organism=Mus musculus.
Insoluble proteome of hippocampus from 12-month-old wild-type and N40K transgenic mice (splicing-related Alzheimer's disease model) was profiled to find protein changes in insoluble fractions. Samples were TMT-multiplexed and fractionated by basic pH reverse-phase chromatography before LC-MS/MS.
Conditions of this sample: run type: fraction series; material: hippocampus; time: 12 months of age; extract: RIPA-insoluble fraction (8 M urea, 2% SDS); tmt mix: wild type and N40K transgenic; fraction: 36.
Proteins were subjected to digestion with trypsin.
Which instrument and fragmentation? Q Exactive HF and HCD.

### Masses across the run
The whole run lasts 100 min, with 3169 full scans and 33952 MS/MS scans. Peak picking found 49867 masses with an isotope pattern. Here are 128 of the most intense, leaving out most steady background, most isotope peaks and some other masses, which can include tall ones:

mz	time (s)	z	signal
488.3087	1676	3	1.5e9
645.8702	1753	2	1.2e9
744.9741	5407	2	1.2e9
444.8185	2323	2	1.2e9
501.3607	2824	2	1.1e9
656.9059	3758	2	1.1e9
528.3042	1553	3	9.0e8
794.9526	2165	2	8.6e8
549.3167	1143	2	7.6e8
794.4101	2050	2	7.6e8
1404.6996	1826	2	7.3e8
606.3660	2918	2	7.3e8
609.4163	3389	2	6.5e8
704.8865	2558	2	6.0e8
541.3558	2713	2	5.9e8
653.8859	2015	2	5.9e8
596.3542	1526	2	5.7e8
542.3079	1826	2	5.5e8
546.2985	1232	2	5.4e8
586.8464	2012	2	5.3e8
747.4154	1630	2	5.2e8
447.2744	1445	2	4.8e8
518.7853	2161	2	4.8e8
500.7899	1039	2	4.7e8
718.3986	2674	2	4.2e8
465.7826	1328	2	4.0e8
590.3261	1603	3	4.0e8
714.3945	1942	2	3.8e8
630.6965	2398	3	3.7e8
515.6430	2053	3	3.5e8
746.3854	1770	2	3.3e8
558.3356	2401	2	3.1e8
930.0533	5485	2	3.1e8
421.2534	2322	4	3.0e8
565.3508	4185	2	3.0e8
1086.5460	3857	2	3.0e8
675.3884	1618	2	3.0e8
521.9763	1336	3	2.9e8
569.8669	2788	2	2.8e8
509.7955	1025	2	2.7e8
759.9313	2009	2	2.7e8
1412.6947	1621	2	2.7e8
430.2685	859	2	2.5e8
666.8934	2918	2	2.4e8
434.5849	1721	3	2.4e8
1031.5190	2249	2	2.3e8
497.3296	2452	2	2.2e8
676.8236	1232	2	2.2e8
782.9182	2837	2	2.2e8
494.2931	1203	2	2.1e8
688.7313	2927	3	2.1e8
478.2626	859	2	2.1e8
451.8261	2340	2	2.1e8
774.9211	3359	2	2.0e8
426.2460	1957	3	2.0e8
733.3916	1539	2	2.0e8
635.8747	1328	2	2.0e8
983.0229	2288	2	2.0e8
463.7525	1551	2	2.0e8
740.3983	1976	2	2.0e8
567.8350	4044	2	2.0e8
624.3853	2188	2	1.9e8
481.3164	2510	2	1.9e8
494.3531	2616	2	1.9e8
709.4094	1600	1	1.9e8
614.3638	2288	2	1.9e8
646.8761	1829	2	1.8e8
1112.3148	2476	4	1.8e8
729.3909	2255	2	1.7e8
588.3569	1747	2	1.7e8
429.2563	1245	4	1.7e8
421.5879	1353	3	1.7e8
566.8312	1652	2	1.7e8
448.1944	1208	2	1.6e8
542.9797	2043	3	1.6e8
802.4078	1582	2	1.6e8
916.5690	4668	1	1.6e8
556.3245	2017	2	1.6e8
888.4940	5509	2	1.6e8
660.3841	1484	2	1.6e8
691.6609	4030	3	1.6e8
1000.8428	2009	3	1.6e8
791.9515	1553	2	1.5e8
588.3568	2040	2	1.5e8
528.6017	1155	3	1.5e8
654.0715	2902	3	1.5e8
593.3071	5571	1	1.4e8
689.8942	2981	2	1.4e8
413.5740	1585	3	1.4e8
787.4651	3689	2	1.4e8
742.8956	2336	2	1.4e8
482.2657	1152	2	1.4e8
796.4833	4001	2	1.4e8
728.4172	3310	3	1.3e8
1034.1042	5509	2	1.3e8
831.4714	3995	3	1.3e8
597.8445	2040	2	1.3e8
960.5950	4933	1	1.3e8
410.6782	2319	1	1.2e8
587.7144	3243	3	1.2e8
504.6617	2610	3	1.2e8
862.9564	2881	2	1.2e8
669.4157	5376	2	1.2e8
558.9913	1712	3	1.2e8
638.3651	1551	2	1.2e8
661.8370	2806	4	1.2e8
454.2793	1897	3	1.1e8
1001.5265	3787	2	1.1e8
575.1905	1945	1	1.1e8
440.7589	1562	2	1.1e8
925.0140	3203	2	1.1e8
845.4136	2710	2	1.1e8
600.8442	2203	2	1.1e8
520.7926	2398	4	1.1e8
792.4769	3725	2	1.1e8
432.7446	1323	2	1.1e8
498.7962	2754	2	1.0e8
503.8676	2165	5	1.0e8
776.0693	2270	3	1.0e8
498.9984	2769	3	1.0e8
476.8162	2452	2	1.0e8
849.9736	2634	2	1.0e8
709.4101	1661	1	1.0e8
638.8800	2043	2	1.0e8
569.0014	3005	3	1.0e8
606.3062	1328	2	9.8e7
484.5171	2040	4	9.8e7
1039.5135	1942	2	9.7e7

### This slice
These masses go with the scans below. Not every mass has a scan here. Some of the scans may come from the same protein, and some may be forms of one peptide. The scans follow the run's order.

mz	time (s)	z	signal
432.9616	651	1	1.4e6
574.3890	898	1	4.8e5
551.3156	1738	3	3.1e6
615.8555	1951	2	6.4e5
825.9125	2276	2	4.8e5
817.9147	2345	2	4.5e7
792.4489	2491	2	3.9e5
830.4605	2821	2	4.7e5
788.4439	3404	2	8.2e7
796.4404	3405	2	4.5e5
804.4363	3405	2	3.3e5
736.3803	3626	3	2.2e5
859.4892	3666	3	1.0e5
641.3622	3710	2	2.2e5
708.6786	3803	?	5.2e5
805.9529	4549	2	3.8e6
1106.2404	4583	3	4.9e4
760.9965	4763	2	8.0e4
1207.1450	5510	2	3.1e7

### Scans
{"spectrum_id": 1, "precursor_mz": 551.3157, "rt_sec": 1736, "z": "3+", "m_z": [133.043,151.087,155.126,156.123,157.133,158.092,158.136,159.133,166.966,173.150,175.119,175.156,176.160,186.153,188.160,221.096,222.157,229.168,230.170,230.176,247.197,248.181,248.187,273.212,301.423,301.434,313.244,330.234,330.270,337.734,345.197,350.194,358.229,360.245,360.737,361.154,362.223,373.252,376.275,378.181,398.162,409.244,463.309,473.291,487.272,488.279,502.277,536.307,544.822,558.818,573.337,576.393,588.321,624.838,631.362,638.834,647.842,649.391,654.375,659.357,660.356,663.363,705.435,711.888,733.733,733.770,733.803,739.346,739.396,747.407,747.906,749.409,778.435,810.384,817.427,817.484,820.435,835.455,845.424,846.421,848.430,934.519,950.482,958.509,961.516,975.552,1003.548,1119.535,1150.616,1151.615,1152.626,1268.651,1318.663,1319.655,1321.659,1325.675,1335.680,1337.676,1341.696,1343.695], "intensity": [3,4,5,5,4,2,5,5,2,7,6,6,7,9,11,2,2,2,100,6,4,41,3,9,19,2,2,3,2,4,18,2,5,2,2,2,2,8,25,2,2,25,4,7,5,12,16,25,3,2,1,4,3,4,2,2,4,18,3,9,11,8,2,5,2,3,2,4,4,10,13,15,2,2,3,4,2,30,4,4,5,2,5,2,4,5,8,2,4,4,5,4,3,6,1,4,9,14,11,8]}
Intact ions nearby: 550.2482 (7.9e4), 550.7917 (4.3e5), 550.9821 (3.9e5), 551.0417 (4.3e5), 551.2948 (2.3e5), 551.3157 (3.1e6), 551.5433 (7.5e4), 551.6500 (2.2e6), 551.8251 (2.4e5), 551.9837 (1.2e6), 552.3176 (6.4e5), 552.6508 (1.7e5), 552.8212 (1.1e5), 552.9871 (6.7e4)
Peak assignments: 376.275 y(1) +K(tmt) | 536.307 y(2) +C(cam) | 649.391 y(3) +L | 778.435 y(4) +E | 835.455 y(5) +G | 950.482 y(6) +D | 654.375 y(7)^2 +K(tmt) | 345.197 b(1) +(tmt)-D | 817.484 b(3) +K(tmt)D | 409.244 b(3)^2 | 1003.548 b(5) +GE | 502.277 b(5)^2 | 558.818 b(6)^2 +L | 638.834 b(7)^2 +C(cam) | 975.552 a(5) | 659.357 int(K(tmt)DGE) | 133.043 imm C(cam) | 230.170 intact tag
Best hit: (tmt)-DK(tmt)DGELC(cam)K(tmt) (near certain, 99%)
From: Tripartite motif-containing protein 2 (Trim2, Q9ESN6)

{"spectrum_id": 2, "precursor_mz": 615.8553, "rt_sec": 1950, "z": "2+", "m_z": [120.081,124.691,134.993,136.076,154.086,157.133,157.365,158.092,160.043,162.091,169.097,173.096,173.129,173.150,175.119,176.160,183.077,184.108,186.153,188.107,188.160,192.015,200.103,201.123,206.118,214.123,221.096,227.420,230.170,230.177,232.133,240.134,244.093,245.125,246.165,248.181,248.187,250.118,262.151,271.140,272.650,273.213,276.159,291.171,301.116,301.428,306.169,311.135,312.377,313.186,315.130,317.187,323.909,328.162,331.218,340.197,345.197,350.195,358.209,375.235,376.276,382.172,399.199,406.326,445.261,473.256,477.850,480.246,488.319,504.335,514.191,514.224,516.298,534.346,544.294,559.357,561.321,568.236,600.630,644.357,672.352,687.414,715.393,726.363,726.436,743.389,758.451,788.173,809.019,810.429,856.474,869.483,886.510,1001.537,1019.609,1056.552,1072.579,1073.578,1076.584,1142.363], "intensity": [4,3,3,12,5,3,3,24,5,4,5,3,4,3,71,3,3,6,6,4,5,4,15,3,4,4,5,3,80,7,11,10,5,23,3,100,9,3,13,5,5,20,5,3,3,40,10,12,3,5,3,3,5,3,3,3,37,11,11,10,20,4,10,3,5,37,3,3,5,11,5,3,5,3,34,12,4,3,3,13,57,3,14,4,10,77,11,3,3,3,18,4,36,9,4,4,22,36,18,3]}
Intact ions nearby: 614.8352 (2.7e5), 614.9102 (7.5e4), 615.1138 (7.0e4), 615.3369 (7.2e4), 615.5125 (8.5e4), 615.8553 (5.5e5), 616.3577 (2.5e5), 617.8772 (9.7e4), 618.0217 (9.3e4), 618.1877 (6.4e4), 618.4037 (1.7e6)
Peak assignments: 175.119 y(1) +R | 262.151 y(2) +S | 375.235 y(3) +L | 488.319 y(4) +I | 559.357 y(5) +A | 687.414 y(6) +Q | 758.451 y(7) +A | 886.510 y(8) +Q | 345.197 b(1) +(tmt)-D | 473.256 b(2) +Q | 544.294 b(3) +A | 672.352 b(4) +Q | 743.389 b(5) +A | 856.474 b(6) +I | 158.092 y(1)-NH3 | 245.125 y(2)-NH3 | 358.209 y(3)-NH3 | 869.483 y(8)-NH3 | 726.363 b(5)-NH3 | 445.261 a(2) | 516.298 a(3) | 644.357 a(4) | 715.393 a(5) | 173.129 int(LS-CO) | 200.103 int(QA) | 201.123 int(LS) | 271.140 int(AQA) | 313.186 int(QAI) | 328.162 int(QAQ) | 399.199 int(QAQA) | 230.170 intact tag
Best hit: (tmt)-DQAQAILSR (near certain, 99%)
From: Spectrin beta chain, non-erythrocytic 1 (Sptbn1, Q62261)

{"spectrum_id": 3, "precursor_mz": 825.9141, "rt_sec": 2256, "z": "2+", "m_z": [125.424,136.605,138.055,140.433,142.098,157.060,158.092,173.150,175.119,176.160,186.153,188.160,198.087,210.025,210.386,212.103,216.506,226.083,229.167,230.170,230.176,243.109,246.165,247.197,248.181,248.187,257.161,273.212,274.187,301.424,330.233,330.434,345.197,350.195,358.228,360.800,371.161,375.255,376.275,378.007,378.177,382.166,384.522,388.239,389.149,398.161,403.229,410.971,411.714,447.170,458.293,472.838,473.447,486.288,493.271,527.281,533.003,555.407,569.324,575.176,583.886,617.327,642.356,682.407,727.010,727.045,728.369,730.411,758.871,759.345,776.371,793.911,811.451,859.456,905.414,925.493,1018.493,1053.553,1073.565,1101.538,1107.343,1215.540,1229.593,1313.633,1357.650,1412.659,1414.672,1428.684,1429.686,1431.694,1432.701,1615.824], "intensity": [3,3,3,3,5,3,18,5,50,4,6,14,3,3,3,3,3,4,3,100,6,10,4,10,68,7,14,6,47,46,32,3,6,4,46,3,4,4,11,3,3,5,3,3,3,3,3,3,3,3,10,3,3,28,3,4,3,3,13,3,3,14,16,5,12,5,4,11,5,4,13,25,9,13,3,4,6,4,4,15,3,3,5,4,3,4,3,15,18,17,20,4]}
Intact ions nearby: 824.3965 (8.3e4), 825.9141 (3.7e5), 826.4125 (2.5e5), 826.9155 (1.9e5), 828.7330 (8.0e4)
Peak assignments: 175.119 y(1) +R | 274.187 y(2) +V | 403.229 y(3) +E | 776.371 y(6) +NQM | 905.414 y(7) +E | 1018.493 y(8) +L | 358.228 b(1) +(tmt)-Q | 486.288 b(2) +Q | 158.092 y(1)-NH3 | 257.161 y(2)-NH3 | 759.345 y(6)-NH3 | 1101.538 y(9)-CH4SO | 1229.593 y(10)-CH4SO | 569.324 b(3)-CH4SO | 682.407 b(4)-CH4SO | 811.451 b(5)-CH4SO | 925.493 b(6)-CH4SO | 1053.553 b(7)-CH4SO | 1313.633 b(9)-CH4SO | 330.233 a(1) | 458.293 a(2) | 793.911 parent-CH4SO^2 | 389.149 int(QME) | 230.170 intact tag
Best hit: (tmt)-QQM(ox)LENQMEVR (likely, 75%) / (tmt)-QQMLENQM(ox)EVR (long shot, 20%)
From: Spectrin beta chain, non-erythrocytic 1 (Sptbn1, Q62261)

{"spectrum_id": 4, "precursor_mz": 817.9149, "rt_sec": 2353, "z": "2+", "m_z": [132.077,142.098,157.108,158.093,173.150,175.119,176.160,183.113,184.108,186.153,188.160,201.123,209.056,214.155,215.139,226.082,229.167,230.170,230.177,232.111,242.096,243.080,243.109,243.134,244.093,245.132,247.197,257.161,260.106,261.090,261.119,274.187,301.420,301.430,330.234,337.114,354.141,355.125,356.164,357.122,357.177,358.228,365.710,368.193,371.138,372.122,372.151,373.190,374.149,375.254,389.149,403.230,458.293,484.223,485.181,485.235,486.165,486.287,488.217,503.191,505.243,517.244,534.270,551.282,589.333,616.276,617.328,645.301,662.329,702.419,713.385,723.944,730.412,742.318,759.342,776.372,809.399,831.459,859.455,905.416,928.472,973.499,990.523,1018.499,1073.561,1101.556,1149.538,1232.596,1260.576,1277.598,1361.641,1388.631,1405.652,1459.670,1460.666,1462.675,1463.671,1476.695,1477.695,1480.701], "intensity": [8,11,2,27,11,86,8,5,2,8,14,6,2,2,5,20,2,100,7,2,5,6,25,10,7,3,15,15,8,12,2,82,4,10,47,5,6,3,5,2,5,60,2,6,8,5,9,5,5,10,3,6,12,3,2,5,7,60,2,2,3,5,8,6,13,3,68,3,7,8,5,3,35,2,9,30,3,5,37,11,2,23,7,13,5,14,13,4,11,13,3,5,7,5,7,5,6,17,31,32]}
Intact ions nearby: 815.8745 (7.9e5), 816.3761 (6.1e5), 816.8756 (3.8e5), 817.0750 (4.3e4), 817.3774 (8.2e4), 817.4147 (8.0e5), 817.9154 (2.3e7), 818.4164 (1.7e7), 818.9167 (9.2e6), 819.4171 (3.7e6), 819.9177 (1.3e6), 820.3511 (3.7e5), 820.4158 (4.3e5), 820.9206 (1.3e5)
Peak assignments: 175.119 y(1) +R | 274.187 y(2) +V | 403.230 y(3) +E | 534.270 y(4) +M | 662.329 y(5) +Q | 776.372 y(6) +N | 905.416 y(7) +E | 1018.499 y(8) +L | 1149.538 y(9) +M | 1277.598 y(10) +Q | 358.228 b(1) +(tmt)-Q | 486.287 b(2) +Q | 617.328 b(3) +M | 730.412 b(4) +L | 859.455 b(5) +E | 973.499 b(6) +N | 1101.556 b(7) +Q | 1232.596 b(8) +M | 1361.641 b(9) +E | 157.108 y(1)-H2O | 158.093 y(1)-NH3 | 257.161 y(2)-NH3 | 517.244 y(4)-NH3 | 645.301 y(5)-NH3 | 759.342 y(6)-NH3 | 1260.576 y(10)-NH3 | 713.385 b(4)-NH3 | 330.234 a(1) | 458.293 a(2) | 589.333 a(3) | 702.419 a(4) | 831.459 a(5) | 1073.561 a(7) | 809.399 parent-NH3^2 | 215.139 int(LE-CO) | 226.082 int(EN-H2O) | 232.111 int(QM-CO) | 243.080 int(ME-H2O) | 243.109 int(NQ) | 243.134 int(LE) | 244.093 int(EN) | 245.132 int(ML) | 260.106 int(QM) | 261.090 int(ME) | 354.141 int(ENQ-H2O) | 357.177 int(LEN) | 371.138 int(QME-H2O) | 372.151 int(ENQ) | 373.190 int(QML) | 374.149 int(NQM) | 389.149 int(QME) | 485.235 int(LENQ) | 488.217 int(MLEN) | 503.191 int(ENQM) | 230.170 intact tag
Best hit: (tmt)-QQMLENQMEVR (near certain, 99%)
From: Spectrin beta chain, non-erythrocytic 1 (Sptbn1, Q62261)

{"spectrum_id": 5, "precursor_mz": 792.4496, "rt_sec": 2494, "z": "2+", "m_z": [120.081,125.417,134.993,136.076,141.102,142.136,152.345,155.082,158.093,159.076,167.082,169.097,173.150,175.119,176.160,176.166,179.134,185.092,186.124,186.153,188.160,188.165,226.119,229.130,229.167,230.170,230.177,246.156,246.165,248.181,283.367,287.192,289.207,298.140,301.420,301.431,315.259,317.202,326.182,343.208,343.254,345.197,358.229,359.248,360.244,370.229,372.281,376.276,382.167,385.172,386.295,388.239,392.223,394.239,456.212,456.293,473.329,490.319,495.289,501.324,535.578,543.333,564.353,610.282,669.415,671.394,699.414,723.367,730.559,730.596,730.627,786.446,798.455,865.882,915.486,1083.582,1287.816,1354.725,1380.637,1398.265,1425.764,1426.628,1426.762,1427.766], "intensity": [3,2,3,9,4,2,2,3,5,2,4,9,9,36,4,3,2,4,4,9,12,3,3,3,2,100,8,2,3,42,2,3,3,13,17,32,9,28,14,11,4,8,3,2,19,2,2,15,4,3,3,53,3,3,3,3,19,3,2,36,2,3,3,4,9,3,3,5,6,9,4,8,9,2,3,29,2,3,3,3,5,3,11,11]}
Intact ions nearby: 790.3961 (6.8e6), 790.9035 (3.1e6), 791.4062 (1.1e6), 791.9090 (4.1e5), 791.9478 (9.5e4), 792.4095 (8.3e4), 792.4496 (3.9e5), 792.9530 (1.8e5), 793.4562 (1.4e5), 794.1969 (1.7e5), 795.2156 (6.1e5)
Peak assignments: 175.119 y(1) +R | 246.156 y(2) +A | 343.208 y(3) +P | 456.293 y(4) +L | 699.414 y(7) +AAT | 786.446 y(8) +S | 915.486 y(9) +Q(deam) | 1083.582 y(11) +PA | 317.202 b(1) +(tmt)-S | 388.239 b(2) +A | 501.324 b(3) +L | 669.415 b(5) +PA | 798.455 b(6) +Q(deam) | 158.093 y(1)-NH3 | 229.130 y(2)-NH3 | 326.182 y(3)-NH3 | 370.229 b(2)-H2O | 289.207 a(1) | 360.244 a(2) | 473.329 a(3) | 298.140 int(PAQ(deam)) | 385.172 int(PAQ(deam)S) | 456.212 int(PAQ(deam)SA) | 230.170 intact tag
Best hit: (tmt)-SALPAQ(deam)SAATLPAR (near certain, 99%)
From: Spectrin beta chain, non-erythrocytic 1 (Sptbn1, Q62261)

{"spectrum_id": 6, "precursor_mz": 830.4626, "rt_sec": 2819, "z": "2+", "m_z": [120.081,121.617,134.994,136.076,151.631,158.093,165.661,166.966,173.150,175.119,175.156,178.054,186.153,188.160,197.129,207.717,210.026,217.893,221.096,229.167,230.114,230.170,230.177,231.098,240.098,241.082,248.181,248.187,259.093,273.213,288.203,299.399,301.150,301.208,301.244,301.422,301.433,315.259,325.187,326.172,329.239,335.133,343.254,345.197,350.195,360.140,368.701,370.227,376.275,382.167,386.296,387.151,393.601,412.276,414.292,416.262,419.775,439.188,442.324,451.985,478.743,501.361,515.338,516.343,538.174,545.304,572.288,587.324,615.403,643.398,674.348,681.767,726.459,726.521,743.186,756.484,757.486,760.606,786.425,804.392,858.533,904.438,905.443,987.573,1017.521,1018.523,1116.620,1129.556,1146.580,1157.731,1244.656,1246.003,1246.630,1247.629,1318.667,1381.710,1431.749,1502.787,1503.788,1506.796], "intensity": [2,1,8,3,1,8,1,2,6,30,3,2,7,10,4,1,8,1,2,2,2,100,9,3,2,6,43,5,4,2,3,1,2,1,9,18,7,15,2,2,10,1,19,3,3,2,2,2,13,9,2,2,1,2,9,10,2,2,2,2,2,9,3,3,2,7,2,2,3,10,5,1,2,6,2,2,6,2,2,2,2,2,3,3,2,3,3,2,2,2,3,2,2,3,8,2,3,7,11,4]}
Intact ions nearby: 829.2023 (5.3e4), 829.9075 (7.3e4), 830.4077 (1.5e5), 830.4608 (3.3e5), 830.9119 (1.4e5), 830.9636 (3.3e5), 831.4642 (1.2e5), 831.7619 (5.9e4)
Peak assignments: 175.119 y(1) +R | 288.203 y(2) +I | 416.262 y(3) +Q | 545.304 y(4) +E | 674.348 y(5) +E | 904.438 y(7) +TE | 1017.521 y(8) +L | 1246.630 y(10) +TQ | 343.254 b(1) +(tmt)-L | 414.292 b(2) +A | 515.338 b(3) +T | 643.398 b(4) +Q | 756.484 b(5) +L | 1244.656 b(9) | 158.093 y(1)-NH3 | 315.259 a(1) | 386.296 a(2) | 615.403 a(4) | 301.150 int(ATQ) | 360.140 int(TEE) | 387.151 int(EEQ) | 230.170 intact tag | 1018.523 y(8) M+1 | 1247.629 y(10) M+1
Best hit: (tmt)-LATQLTEEEQIR (near certain, 99%)
From: RING finger protein 11 (Rnf11, Q9QYK7)

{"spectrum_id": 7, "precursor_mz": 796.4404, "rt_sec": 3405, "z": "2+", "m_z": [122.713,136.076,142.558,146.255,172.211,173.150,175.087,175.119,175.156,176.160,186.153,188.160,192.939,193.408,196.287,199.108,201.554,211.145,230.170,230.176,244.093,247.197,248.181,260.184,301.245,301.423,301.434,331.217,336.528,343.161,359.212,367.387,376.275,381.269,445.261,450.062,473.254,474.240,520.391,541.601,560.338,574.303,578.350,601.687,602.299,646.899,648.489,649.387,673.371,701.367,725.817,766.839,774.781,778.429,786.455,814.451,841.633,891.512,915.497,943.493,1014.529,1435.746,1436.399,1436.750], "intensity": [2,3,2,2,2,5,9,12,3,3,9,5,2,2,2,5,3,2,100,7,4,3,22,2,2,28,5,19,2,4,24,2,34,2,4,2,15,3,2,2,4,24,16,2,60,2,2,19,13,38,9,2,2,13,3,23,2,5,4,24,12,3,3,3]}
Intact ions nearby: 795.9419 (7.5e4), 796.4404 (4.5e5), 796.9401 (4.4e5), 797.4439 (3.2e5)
Peak assignments: 376.275 y(1) +K(tmt) | 578.350 y(2) +W(ox) | 649.387 y(3) +A | 778.429 y(4) +E | 891.512 y(5) +L | 359.212 b(1) +(tmt)-E | 473.254 b(2) +N | 602.299 b(3) +E | 701.367 b(4) +V | 814.451 b(5) +L | 943.493 b(6) +E | 1014.529 b(7) +A | 560.338 y(2)-H2O | 331.217 a(1) | 445.261 a(2) | 574.303 a(3) | 673.371 a(4) | 786.455 a(5) | 915.497 a(6) | 244.093 int(NE) | 343.161 int(NEV) | 230.170 intact tag
Best hit: (tmt)-ENEVLEAW(ox)K(tmt) (very likely, 90%)
From: Spectrin beta chain, non-erythrocytic 1 (Sptbn1, Q62261)

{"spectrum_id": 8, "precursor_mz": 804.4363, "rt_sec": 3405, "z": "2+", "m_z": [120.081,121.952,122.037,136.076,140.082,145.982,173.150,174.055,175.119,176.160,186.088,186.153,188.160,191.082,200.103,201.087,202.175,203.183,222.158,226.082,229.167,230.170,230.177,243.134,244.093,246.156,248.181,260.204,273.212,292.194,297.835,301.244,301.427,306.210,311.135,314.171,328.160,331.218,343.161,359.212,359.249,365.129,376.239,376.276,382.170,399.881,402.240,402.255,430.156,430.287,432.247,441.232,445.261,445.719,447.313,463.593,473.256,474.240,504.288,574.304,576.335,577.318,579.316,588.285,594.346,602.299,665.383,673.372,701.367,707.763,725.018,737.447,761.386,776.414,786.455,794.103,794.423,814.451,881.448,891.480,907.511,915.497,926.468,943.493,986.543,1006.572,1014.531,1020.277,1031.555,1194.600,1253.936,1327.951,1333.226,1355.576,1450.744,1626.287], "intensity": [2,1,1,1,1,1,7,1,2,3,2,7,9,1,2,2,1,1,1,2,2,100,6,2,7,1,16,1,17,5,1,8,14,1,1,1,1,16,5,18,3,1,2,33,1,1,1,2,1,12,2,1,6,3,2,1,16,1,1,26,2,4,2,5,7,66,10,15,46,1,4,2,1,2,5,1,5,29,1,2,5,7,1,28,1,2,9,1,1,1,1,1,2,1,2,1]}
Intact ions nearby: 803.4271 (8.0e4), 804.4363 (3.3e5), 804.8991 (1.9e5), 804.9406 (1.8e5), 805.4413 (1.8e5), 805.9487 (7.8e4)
Relative to scan 7, the neutral mass is about 15.99 Da heavier. Shared peaks include scan 7's b(1), b(2), b(3), b(4), b(5), b(6), b(7) and y(1). Moved by the same mass: scan 7's y(2) to 594.346, y(3) to 665.383, y(4) to 794.423, y(5) to 907.511.
Peak assignments: 376.276 y(1) +K(tmt) | 594.346 y(2) +W(diox) | 665.383 y(3) +A | 794.423 y(4) +E | 907.511 y(5) +L | 1006.572 y(6) +V | 359.212 b(1) +(tmt)-E | 473.256 b(2) +N | 602.299 b(3) +E | 701.367 b(4) +V | 814.451 b(5) +L | 943.493 b(6) +E | 1014.531 b(7) +A | 359.249 y(1)-NH3 | 576.335 y(2)-H2O | 577.318 y(2)-NH3 | 776.414 y(4)-H2O | 926.468 b(6)-NH3 | 331.218 a(1) | 445.261 a(2) | 574.304 a(3) | 673.372 a(4) | 786.455 a(5) | 915.497 a(6) | 201.087 int(EA) | 226.082 int(NE-H2O) | 243.134 int(LE) | 244.093 int(NE) | 314.171 int(LEA) | 343.161 int(NEV) | 230.170 intact tag
Best hit: (tmt)-ENEVLEAW(diox)K(tmt) (very likely, 90%)
From: Spectrin beta chain, non-erythrocytic 1 (Sptbn1, Q62261)

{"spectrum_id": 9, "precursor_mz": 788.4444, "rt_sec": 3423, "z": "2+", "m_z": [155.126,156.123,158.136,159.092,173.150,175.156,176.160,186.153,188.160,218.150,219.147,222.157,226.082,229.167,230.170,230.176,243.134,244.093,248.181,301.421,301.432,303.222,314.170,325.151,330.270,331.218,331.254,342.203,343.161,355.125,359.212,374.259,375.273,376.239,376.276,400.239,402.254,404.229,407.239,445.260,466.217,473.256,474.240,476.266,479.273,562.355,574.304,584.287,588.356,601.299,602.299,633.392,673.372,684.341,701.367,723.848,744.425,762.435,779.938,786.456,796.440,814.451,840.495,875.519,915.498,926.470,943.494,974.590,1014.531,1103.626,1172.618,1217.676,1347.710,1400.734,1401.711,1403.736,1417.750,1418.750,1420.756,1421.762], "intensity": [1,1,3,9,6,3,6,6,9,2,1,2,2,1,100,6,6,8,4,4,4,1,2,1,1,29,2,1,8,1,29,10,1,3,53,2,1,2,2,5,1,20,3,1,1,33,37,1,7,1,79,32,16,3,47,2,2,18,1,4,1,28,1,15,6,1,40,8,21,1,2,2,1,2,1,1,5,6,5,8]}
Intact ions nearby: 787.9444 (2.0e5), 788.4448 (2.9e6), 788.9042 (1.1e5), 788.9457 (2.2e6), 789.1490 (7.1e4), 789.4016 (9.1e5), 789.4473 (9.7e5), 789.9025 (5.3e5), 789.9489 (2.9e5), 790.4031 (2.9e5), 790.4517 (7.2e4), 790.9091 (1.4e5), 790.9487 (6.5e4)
Compared with scan 7, this peptide measures about 15.99 Da lighter. Recurring here: scan 7's b(1), b(2), b(3), b(4), b(5), b(6), b(7) and y(1). Moved by the same mass: scan 7's y(2) to 562.355, y(3) to 633.392, y(4) to 762.435, y(5) to 875.519.
Peak assignments: 376.276 y(1) +K(tmt) | 562.355 y(2) +W | 633.392 y(3) +A | 762.435 y(4) +E | 875.519 y(5) +L | 974.590 y(6) +V | 1103.626 y(7) +E | 1217.676 y(8) +N | 359.212 b(1) +(tmt)-E | 473.256 b(2) +N | 602.299 b(3) +E | 701.367 b(4) +V | 814.451 b(5) +L | 943.494 b(6) +E | 1014.531 b(7) +A | 744.425 y(4)-H2O | 584.287 b(3)-H2O | 684.341 b(4)-NH3 | 796.440 b(5)-H2O | 926.470 b(6)-NH3 | 331.218 a(1) | 445.260 a(2) | 574.304 a(3) | 673.372 a(4) | 786.456 a(5) | 915.498 a(6) | 226.082 int(NE-H2O) | 243.134 int(LE) | 244.093 int(NE) | 314.170 int(LEA) | 325.151 int(NEV-H2O) | 342.203 int(EVL) | 343.161 int(NEV) | 159.092 imm W | 230.170 intact tag
Best hit: (tmt)-ENEVLEAWK(tmt) (near certain, 99%)
From: Spectrin beta chain, non-erythrocytic 1 (Sptbn1, Q62261)

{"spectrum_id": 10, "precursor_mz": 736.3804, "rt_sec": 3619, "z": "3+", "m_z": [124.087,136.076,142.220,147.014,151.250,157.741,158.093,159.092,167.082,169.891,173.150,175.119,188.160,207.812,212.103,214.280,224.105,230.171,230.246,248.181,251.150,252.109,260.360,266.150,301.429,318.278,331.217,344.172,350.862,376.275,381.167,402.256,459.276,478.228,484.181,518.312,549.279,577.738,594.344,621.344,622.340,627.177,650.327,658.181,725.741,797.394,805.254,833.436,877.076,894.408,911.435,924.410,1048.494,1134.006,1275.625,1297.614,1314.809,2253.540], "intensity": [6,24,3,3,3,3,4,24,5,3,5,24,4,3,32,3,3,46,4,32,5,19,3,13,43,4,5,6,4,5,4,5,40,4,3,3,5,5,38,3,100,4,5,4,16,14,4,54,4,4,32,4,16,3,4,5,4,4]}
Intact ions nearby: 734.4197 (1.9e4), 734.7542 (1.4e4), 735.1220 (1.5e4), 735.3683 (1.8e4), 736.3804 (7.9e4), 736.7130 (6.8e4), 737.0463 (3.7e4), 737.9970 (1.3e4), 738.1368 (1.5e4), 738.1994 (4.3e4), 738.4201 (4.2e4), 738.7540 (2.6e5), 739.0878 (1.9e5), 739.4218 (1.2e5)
Peak assignments: 175.119 y(1) +R | 549.279 y(4) +TSW | 650.327 y(5) +T | 797.394 y(6) +F | 911.435 y(7) +N | 1048.494 y(8) +H | 1275.625 y(10) +NI | 331.217 b(1) +(tmt)-T | 402.256 b(2) +A | 459.276 b(3) +G | 622.340 b(4) +Y | 833.436 b(6) +PN | 158.093 y(1)-NH3 | 344.172 y(2)-NH3 | 894.408 y(7)-NH3 | 594.344 a(4) | 212.103 int(PN) | 251.150 int(IH) | 252.109 int(HN) | 136.076 imm Y | 159.092 imm W | 230.171 intact tag
Best hit: (tmt)-TAGYPNVNIHNFTTSWR (near certain, 99%)
From: Spectrin beta chain, non-erythrocytic 1 (Sptbn1, Q62261)

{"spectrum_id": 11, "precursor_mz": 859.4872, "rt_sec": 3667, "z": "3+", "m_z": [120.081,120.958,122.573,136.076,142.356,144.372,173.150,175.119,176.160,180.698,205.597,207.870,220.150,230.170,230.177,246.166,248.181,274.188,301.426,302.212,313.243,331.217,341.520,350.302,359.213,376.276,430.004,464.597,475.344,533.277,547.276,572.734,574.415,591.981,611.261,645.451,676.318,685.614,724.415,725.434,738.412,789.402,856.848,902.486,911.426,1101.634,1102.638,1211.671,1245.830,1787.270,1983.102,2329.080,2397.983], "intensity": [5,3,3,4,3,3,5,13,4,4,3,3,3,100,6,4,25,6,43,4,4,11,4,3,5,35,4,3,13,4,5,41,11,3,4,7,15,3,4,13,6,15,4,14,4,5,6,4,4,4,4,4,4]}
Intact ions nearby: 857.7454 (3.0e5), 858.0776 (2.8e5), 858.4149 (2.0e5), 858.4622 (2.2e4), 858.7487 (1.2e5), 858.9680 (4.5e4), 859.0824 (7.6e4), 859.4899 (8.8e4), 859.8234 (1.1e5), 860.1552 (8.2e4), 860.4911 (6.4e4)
Peak assignments: 376.276 y(1) +K(tmt) | 475.344 y(2) +V | 574.415 y(3) +V | 645.451 y(4) +A | 1101.634 y(8) | 359.213 b(1) +(tmt)-E | 547.276 b(3) +GM | 676.318 b(4) +Q(deam) | 789.402 b(5) +L | 902.486 b(6) +I | 738.412 b(9)^2 +SEK(tmt) | 331.217 a(1) | 230.170 intact tag | 1102.638 y(8) M+1
Best hit: (tmt)-EGMQ(deam)LISEK(tmt)PETEAVVK(tmt) (near certain, 99%)
From: Spectrin beta chain, non-erythrocytic 1 (Sptbn1, Q62261)

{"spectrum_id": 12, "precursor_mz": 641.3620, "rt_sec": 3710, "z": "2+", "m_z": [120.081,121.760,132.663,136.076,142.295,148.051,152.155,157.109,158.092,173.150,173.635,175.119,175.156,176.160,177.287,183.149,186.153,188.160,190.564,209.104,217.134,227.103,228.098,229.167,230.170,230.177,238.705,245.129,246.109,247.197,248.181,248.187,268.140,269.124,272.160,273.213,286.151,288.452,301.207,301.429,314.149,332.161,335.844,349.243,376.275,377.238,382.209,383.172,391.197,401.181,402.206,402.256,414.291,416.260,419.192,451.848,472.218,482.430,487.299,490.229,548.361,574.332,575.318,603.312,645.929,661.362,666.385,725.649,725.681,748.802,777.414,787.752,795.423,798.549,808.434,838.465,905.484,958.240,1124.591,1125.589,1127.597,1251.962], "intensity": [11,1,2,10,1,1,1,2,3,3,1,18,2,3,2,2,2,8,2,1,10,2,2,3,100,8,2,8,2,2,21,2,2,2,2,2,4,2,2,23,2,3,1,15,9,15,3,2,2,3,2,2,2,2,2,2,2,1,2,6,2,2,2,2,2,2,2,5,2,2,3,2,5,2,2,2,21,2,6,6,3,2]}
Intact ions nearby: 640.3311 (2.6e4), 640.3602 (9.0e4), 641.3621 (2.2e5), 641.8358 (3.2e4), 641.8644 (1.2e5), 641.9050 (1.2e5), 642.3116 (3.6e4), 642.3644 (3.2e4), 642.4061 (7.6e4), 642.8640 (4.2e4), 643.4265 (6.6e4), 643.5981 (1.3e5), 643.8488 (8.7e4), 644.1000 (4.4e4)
Peak assignments: 175.119 y(1) +R | 416.260 y(3) +LQ | 487.299 y(4) +A | 574.332 y(5) +S | 661.362 y(6) +S | 808.434 y(7) +F | 905.484 y(8) +P | 377.238 b(1) +(tmt)-F | 795.423 b(5) | 157.109 y(1)-H2O | 158.092 y(1)-NH3 | 286.151 y(2)-NH3 | 777.414 b(5)-H2O | 349.243 a(1) | 228.098 int(SSA-H2O) | 246.109 int(SSA) | 272.160 int(SAL) | 314.149 int(PFS-H2O) | 332.161 int(PFS) | 419.192 int(PFSS) | 490.229 int(PFSSA) | 603.312 int(PFSSAL) | 120.081 imm F | 230.170 intact tag
Best hit: (tmt)-FPFSSALQR (near certain, 99%)
From: Polyamine-transporting ATPase 13A2 (Atp13a2, Q9CTG6) (or a close relative)

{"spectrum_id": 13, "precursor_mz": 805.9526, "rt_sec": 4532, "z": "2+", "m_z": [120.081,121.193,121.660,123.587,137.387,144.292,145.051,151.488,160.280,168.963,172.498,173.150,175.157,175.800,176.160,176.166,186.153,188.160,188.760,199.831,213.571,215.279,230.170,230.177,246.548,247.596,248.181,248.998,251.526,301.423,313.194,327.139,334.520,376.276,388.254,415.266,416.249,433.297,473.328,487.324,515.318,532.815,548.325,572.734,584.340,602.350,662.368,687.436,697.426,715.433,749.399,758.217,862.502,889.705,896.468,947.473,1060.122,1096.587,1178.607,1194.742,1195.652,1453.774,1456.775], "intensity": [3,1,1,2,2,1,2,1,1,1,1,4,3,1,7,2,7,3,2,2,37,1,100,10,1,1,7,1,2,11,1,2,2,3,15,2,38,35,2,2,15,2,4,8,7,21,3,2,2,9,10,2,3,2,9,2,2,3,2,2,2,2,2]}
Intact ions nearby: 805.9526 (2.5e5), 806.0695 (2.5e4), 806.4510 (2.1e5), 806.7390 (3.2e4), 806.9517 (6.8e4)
Peak assignments: 376.276 y(1) +K(tmt) | 433.297 y(2) +G | 548.325 y(3) +D | 662.368 y(4) +N | 749.399 y(5) +S | 896.468 y(6) +F | 1096.587 y(8) +SI | 1195.652 y(9) +V | 416.249 b(1) +(tmt)-W | 515.318 b(2) +V | 602.350 b(3) +S | 715.433 b(4) +I | 862.502 b(5) +F | 1178.607 b(8) +SND | 584.340 b(3)-H2O | 697.426 b(4)-H2O | 388.254 a(1) | 487.324 a(2) | 687.436 a(4) | 120.081 imm F | 230.170 intact tag
Best hit: (tmt)-WVSIFSNDGK(tmt) (near certain, 99%)
From: Tripartite motif-containing protein 2 (Trim2, Q9ESN6)

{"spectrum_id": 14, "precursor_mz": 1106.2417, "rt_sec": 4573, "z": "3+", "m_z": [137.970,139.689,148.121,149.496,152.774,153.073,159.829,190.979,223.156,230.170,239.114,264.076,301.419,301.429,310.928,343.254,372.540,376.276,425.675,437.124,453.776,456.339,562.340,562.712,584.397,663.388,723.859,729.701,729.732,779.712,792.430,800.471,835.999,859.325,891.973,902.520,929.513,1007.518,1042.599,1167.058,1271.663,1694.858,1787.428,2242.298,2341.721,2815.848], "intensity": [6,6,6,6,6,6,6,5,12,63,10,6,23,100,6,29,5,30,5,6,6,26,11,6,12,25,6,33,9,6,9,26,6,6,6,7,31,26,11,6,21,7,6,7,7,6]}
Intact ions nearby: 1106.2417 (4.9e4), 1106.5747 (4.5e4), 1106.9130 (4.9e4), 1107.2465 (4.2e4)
Peak assignments: 376.276 y(1) +K(tmt) | 562.340 y(3) +GE | 663.388 y(4) +T | 792.430 y(5) +E | 1007.518 y(7) +SQ | 1694.858 y(13) | 343.254 b(1) +(tmt)-L | 456.339 b(2) +I | 584.397 b(3) +Q | 800.471 b(5) +SE | 929.513 b(6) +E | 1042.599 b(7) +I | 1271.663 b(9) +ND | 230.170 intact tag
Best hit: (tmt)-LIQSEEINDTHIQTMDLVSQETGEK(tmt) (near certain, 99%)
From: STE20-like serine/threonine-protein kinase (Slk, O54988)

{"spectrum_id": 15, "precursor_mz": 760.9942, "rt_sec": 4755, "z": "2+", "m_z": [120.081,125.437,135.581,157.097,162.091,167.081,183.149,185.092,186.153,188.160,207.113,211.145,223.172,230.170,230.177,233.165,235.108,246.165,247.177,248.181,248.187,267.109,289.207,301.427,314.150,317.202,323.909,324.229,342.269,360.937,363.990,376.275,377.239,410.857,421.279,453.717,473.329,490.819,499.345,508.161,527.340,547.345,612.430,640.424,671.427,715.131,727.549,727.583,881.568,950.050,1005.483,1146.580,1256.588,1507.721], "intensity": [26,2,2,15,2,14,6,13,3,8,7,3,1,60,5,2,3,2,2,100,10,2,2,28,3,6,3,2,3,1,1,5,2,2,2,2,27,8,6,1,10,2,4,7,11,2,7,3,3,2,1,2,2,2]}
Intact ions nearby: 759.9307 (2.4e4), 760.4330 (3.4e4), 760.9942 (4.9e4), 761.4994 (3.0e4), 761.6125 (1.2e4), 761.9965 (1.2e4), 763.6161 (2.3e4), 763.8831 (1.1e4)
Peak assignments: 376.275 y(1) +K(tmt) | 473.329 y(2) +P | 671.427 y(4) +PT | 881.568 y(6) +PL | 317.202 b(1) +(tmt)-S | 527.340 b(3) +PL | 640.424 b(4) +L | 289.207 a(1) | 499.345 a(3) | 612.430 a(4) | 230.170 intact tag
Best hit: (tmt)-SPLLPLPTPK(tmt) (near certain, 99%)
From: Zinc finger protein 106 (Znf106, O88466)

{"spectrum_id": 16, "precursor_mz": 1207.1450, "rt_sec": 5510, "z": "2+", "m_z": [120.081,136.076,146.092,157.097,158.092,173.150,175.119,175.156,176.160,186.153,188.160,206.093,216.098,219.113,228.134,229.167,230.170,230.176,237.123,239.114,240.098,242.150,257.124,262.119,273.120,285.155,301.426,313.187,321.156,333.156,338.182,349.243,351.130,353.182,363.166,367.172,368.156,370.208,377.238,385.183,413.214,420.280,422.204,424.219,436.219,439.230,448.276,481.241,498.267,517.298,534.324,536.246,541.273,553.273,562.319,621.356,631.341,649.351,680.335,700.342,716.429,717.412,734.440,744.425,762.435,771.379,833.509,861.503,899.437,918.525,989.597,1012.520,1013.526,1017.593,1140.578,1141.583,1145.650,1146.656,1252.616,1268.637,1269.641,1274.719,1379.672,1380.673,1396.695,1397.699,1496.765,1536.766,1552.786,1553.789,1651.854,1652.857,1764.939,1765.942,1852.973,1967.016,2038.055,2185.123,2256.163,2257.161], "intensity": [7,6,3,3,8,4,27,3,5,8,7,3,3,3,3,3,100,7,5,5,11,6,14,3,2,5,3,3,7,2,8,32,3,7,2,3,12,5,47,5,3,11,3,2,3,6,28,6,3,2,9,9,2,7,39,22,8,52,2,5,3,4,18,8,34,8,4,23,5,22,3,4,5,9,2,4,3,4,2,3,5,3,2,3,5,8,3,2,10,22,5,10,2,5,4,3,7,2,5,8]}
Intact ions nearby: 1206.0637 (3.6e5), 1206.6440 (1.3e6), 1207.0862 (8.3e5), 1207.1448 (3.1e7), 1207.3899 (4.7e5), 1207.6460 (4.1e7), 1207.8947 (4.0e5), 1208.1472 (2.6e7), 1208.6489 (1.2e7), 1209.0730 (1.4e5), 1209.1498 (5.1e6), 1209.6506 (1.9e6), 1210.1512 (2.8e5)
Peak assignments: 175.119 y(1) +R | 338.182 y(2) +Y | 439.230 y(3) +T | 553.273 y(4) +N | 700.342 y(5) +F | 771.379 y(6) +A | 899.437 y(7) +Q | 1012.520 y(8) +L | 1140.578 y(9) +Q | 1268.637 y(10) +Q | 1396.695 y(11) +Q | 1552.786 y(13) +GV | 1651.854 y(14) +V | 1764.939 y(15) +L | 377.238 b(1) +(tmt)-F | 448.276 b(2) +A | 562.319 b(3) +N | 649.351 b(4) +S | 762.435 b(5) +L | 861.503 b(6) +V | 918.525 b(7) +G | 1017.593 b(8) +V | 1145.650 b(9) +Q | 158.092 y(1)-NH3 | 321.156 y(2)-NH3 | 422.204 y(3)-NH3 | 536.246 y(4)-NH3 | 1379.672 y(11)-NH3 | 631.341 b(4)-H2O | 744.425 b(5)-H2O | 349.243 a(1) | 420.280 a(2) | 534.324 a(3) | 621.356 a(4) | 734.440 a(5) | 833.509 a(6) | 989.597 a(8) | 157.097 int(VG) | 216.098 int(NT) | 219.113 int(AF) | 228.134 int(VQ) | 242.150 int(QL) | 257.124 int(QQ) | 262.119 int(FN) | 273.120 int(ANS) | 285.155 int(GVQ) | 313.187 int(LQA) | 333.156 int(AFN) | 363.166 int(FNT) | 370.208 int(QQL) | 385.183 int(QQQ) | 413.214 int(GVQQ) | 498.267 int(QQQL) | 120.081 imm F | 136.076 imm Y | 230.170 intact tag | 1013.526 y(8) M+1 | 1146.656 b(9) M+1 | 1269.641 y(10) M+1 | 1380.673 y(11)-NH3 M+1 | 1397.699 y(11) M+1
Best hit: (tmt)-FANSLVGVQQQLQAFNTYR (near certain, 99%)
From: Spectrin beta chain, non-erythrocytic 1 (Sptbn1, Q62261)

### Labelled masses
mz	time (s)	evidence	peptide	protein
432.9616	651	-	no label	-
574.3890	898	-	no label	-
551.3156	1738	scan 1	(tmt)-DK(tmt)DGELC(cam)K(tmt)	Trim2
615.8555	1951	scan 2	(tmt)-DQAQAILSR	Sptbn1
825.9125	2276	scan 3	(tmt)-QQM(ox)LENQMEVR (site uncertain)	Sptbn1
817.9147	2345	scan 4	(tmt)-QQMLENQMEVR	Sptbn1
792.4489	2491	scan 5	(tmt)-SALPAQ(deam)SAATLPAR	Sptbn1
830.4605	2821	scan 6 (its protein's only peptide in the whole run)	(tmt)-LATQLTEEEQIR	Rnf11 (rests on one peptide)
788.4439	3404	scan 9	(tmt)-ENEVLEAWK(tmt)	Sptbn1
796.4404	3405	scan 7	(tmt)-ENEVLEAW(ox)K(tmt)	Sptbn1
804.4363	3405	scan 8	(tmt)-ENEVLEAW(diox)K(tmt)	Sptbn1
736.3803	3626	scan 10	(tmt)-TAGYPNVNIHNFTTSWR	Sptbn1
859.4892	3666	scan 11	(tmt)-EGMQ(deam)LISEK(tmt)PETEAVVK(tmt)	Sptbn1
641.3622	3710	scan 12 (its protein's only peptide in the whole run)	(tmt)-FPFSSALQR	Atp13a2 (or a close relative) (rests on one peptide)
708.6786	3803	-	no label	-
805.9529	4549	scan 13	(tmt)-WVSIFSNDGK(tmt)	Trim2
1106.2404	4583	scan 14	(tmt)-LIQSEEINDTHIQTMDLVSQETGEK(tmt)	Slk
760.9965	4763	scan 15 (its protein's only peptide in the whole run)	(tmt)-SPLLPLPTPK(tmt)	Znf106 (rests on one peptide)
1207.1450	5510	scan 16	(tmt)-FANSLVGVQQQLQAFNTYR	Sptbn1

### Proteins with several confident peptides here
- Scans 1 and 13: 2 peptides of Tripartite motif-containing protein 2 (Trim2, Q9ESN6). These scans cover residues 352-359 and 556-565 of its 744 residues.
- Scans 2, 3, 4, 5, 7, 8, 9, 10, 11 and 16: 7 peptides of Spectrin beta chain, non-erythrocytic 1 (Sptbn1, Q62261). These scans cover residues 187-203, 330-348, 1028-1036, 1336-1352, 1422-1432, 1886-1894 and 2177-2190 of its 2363 residues.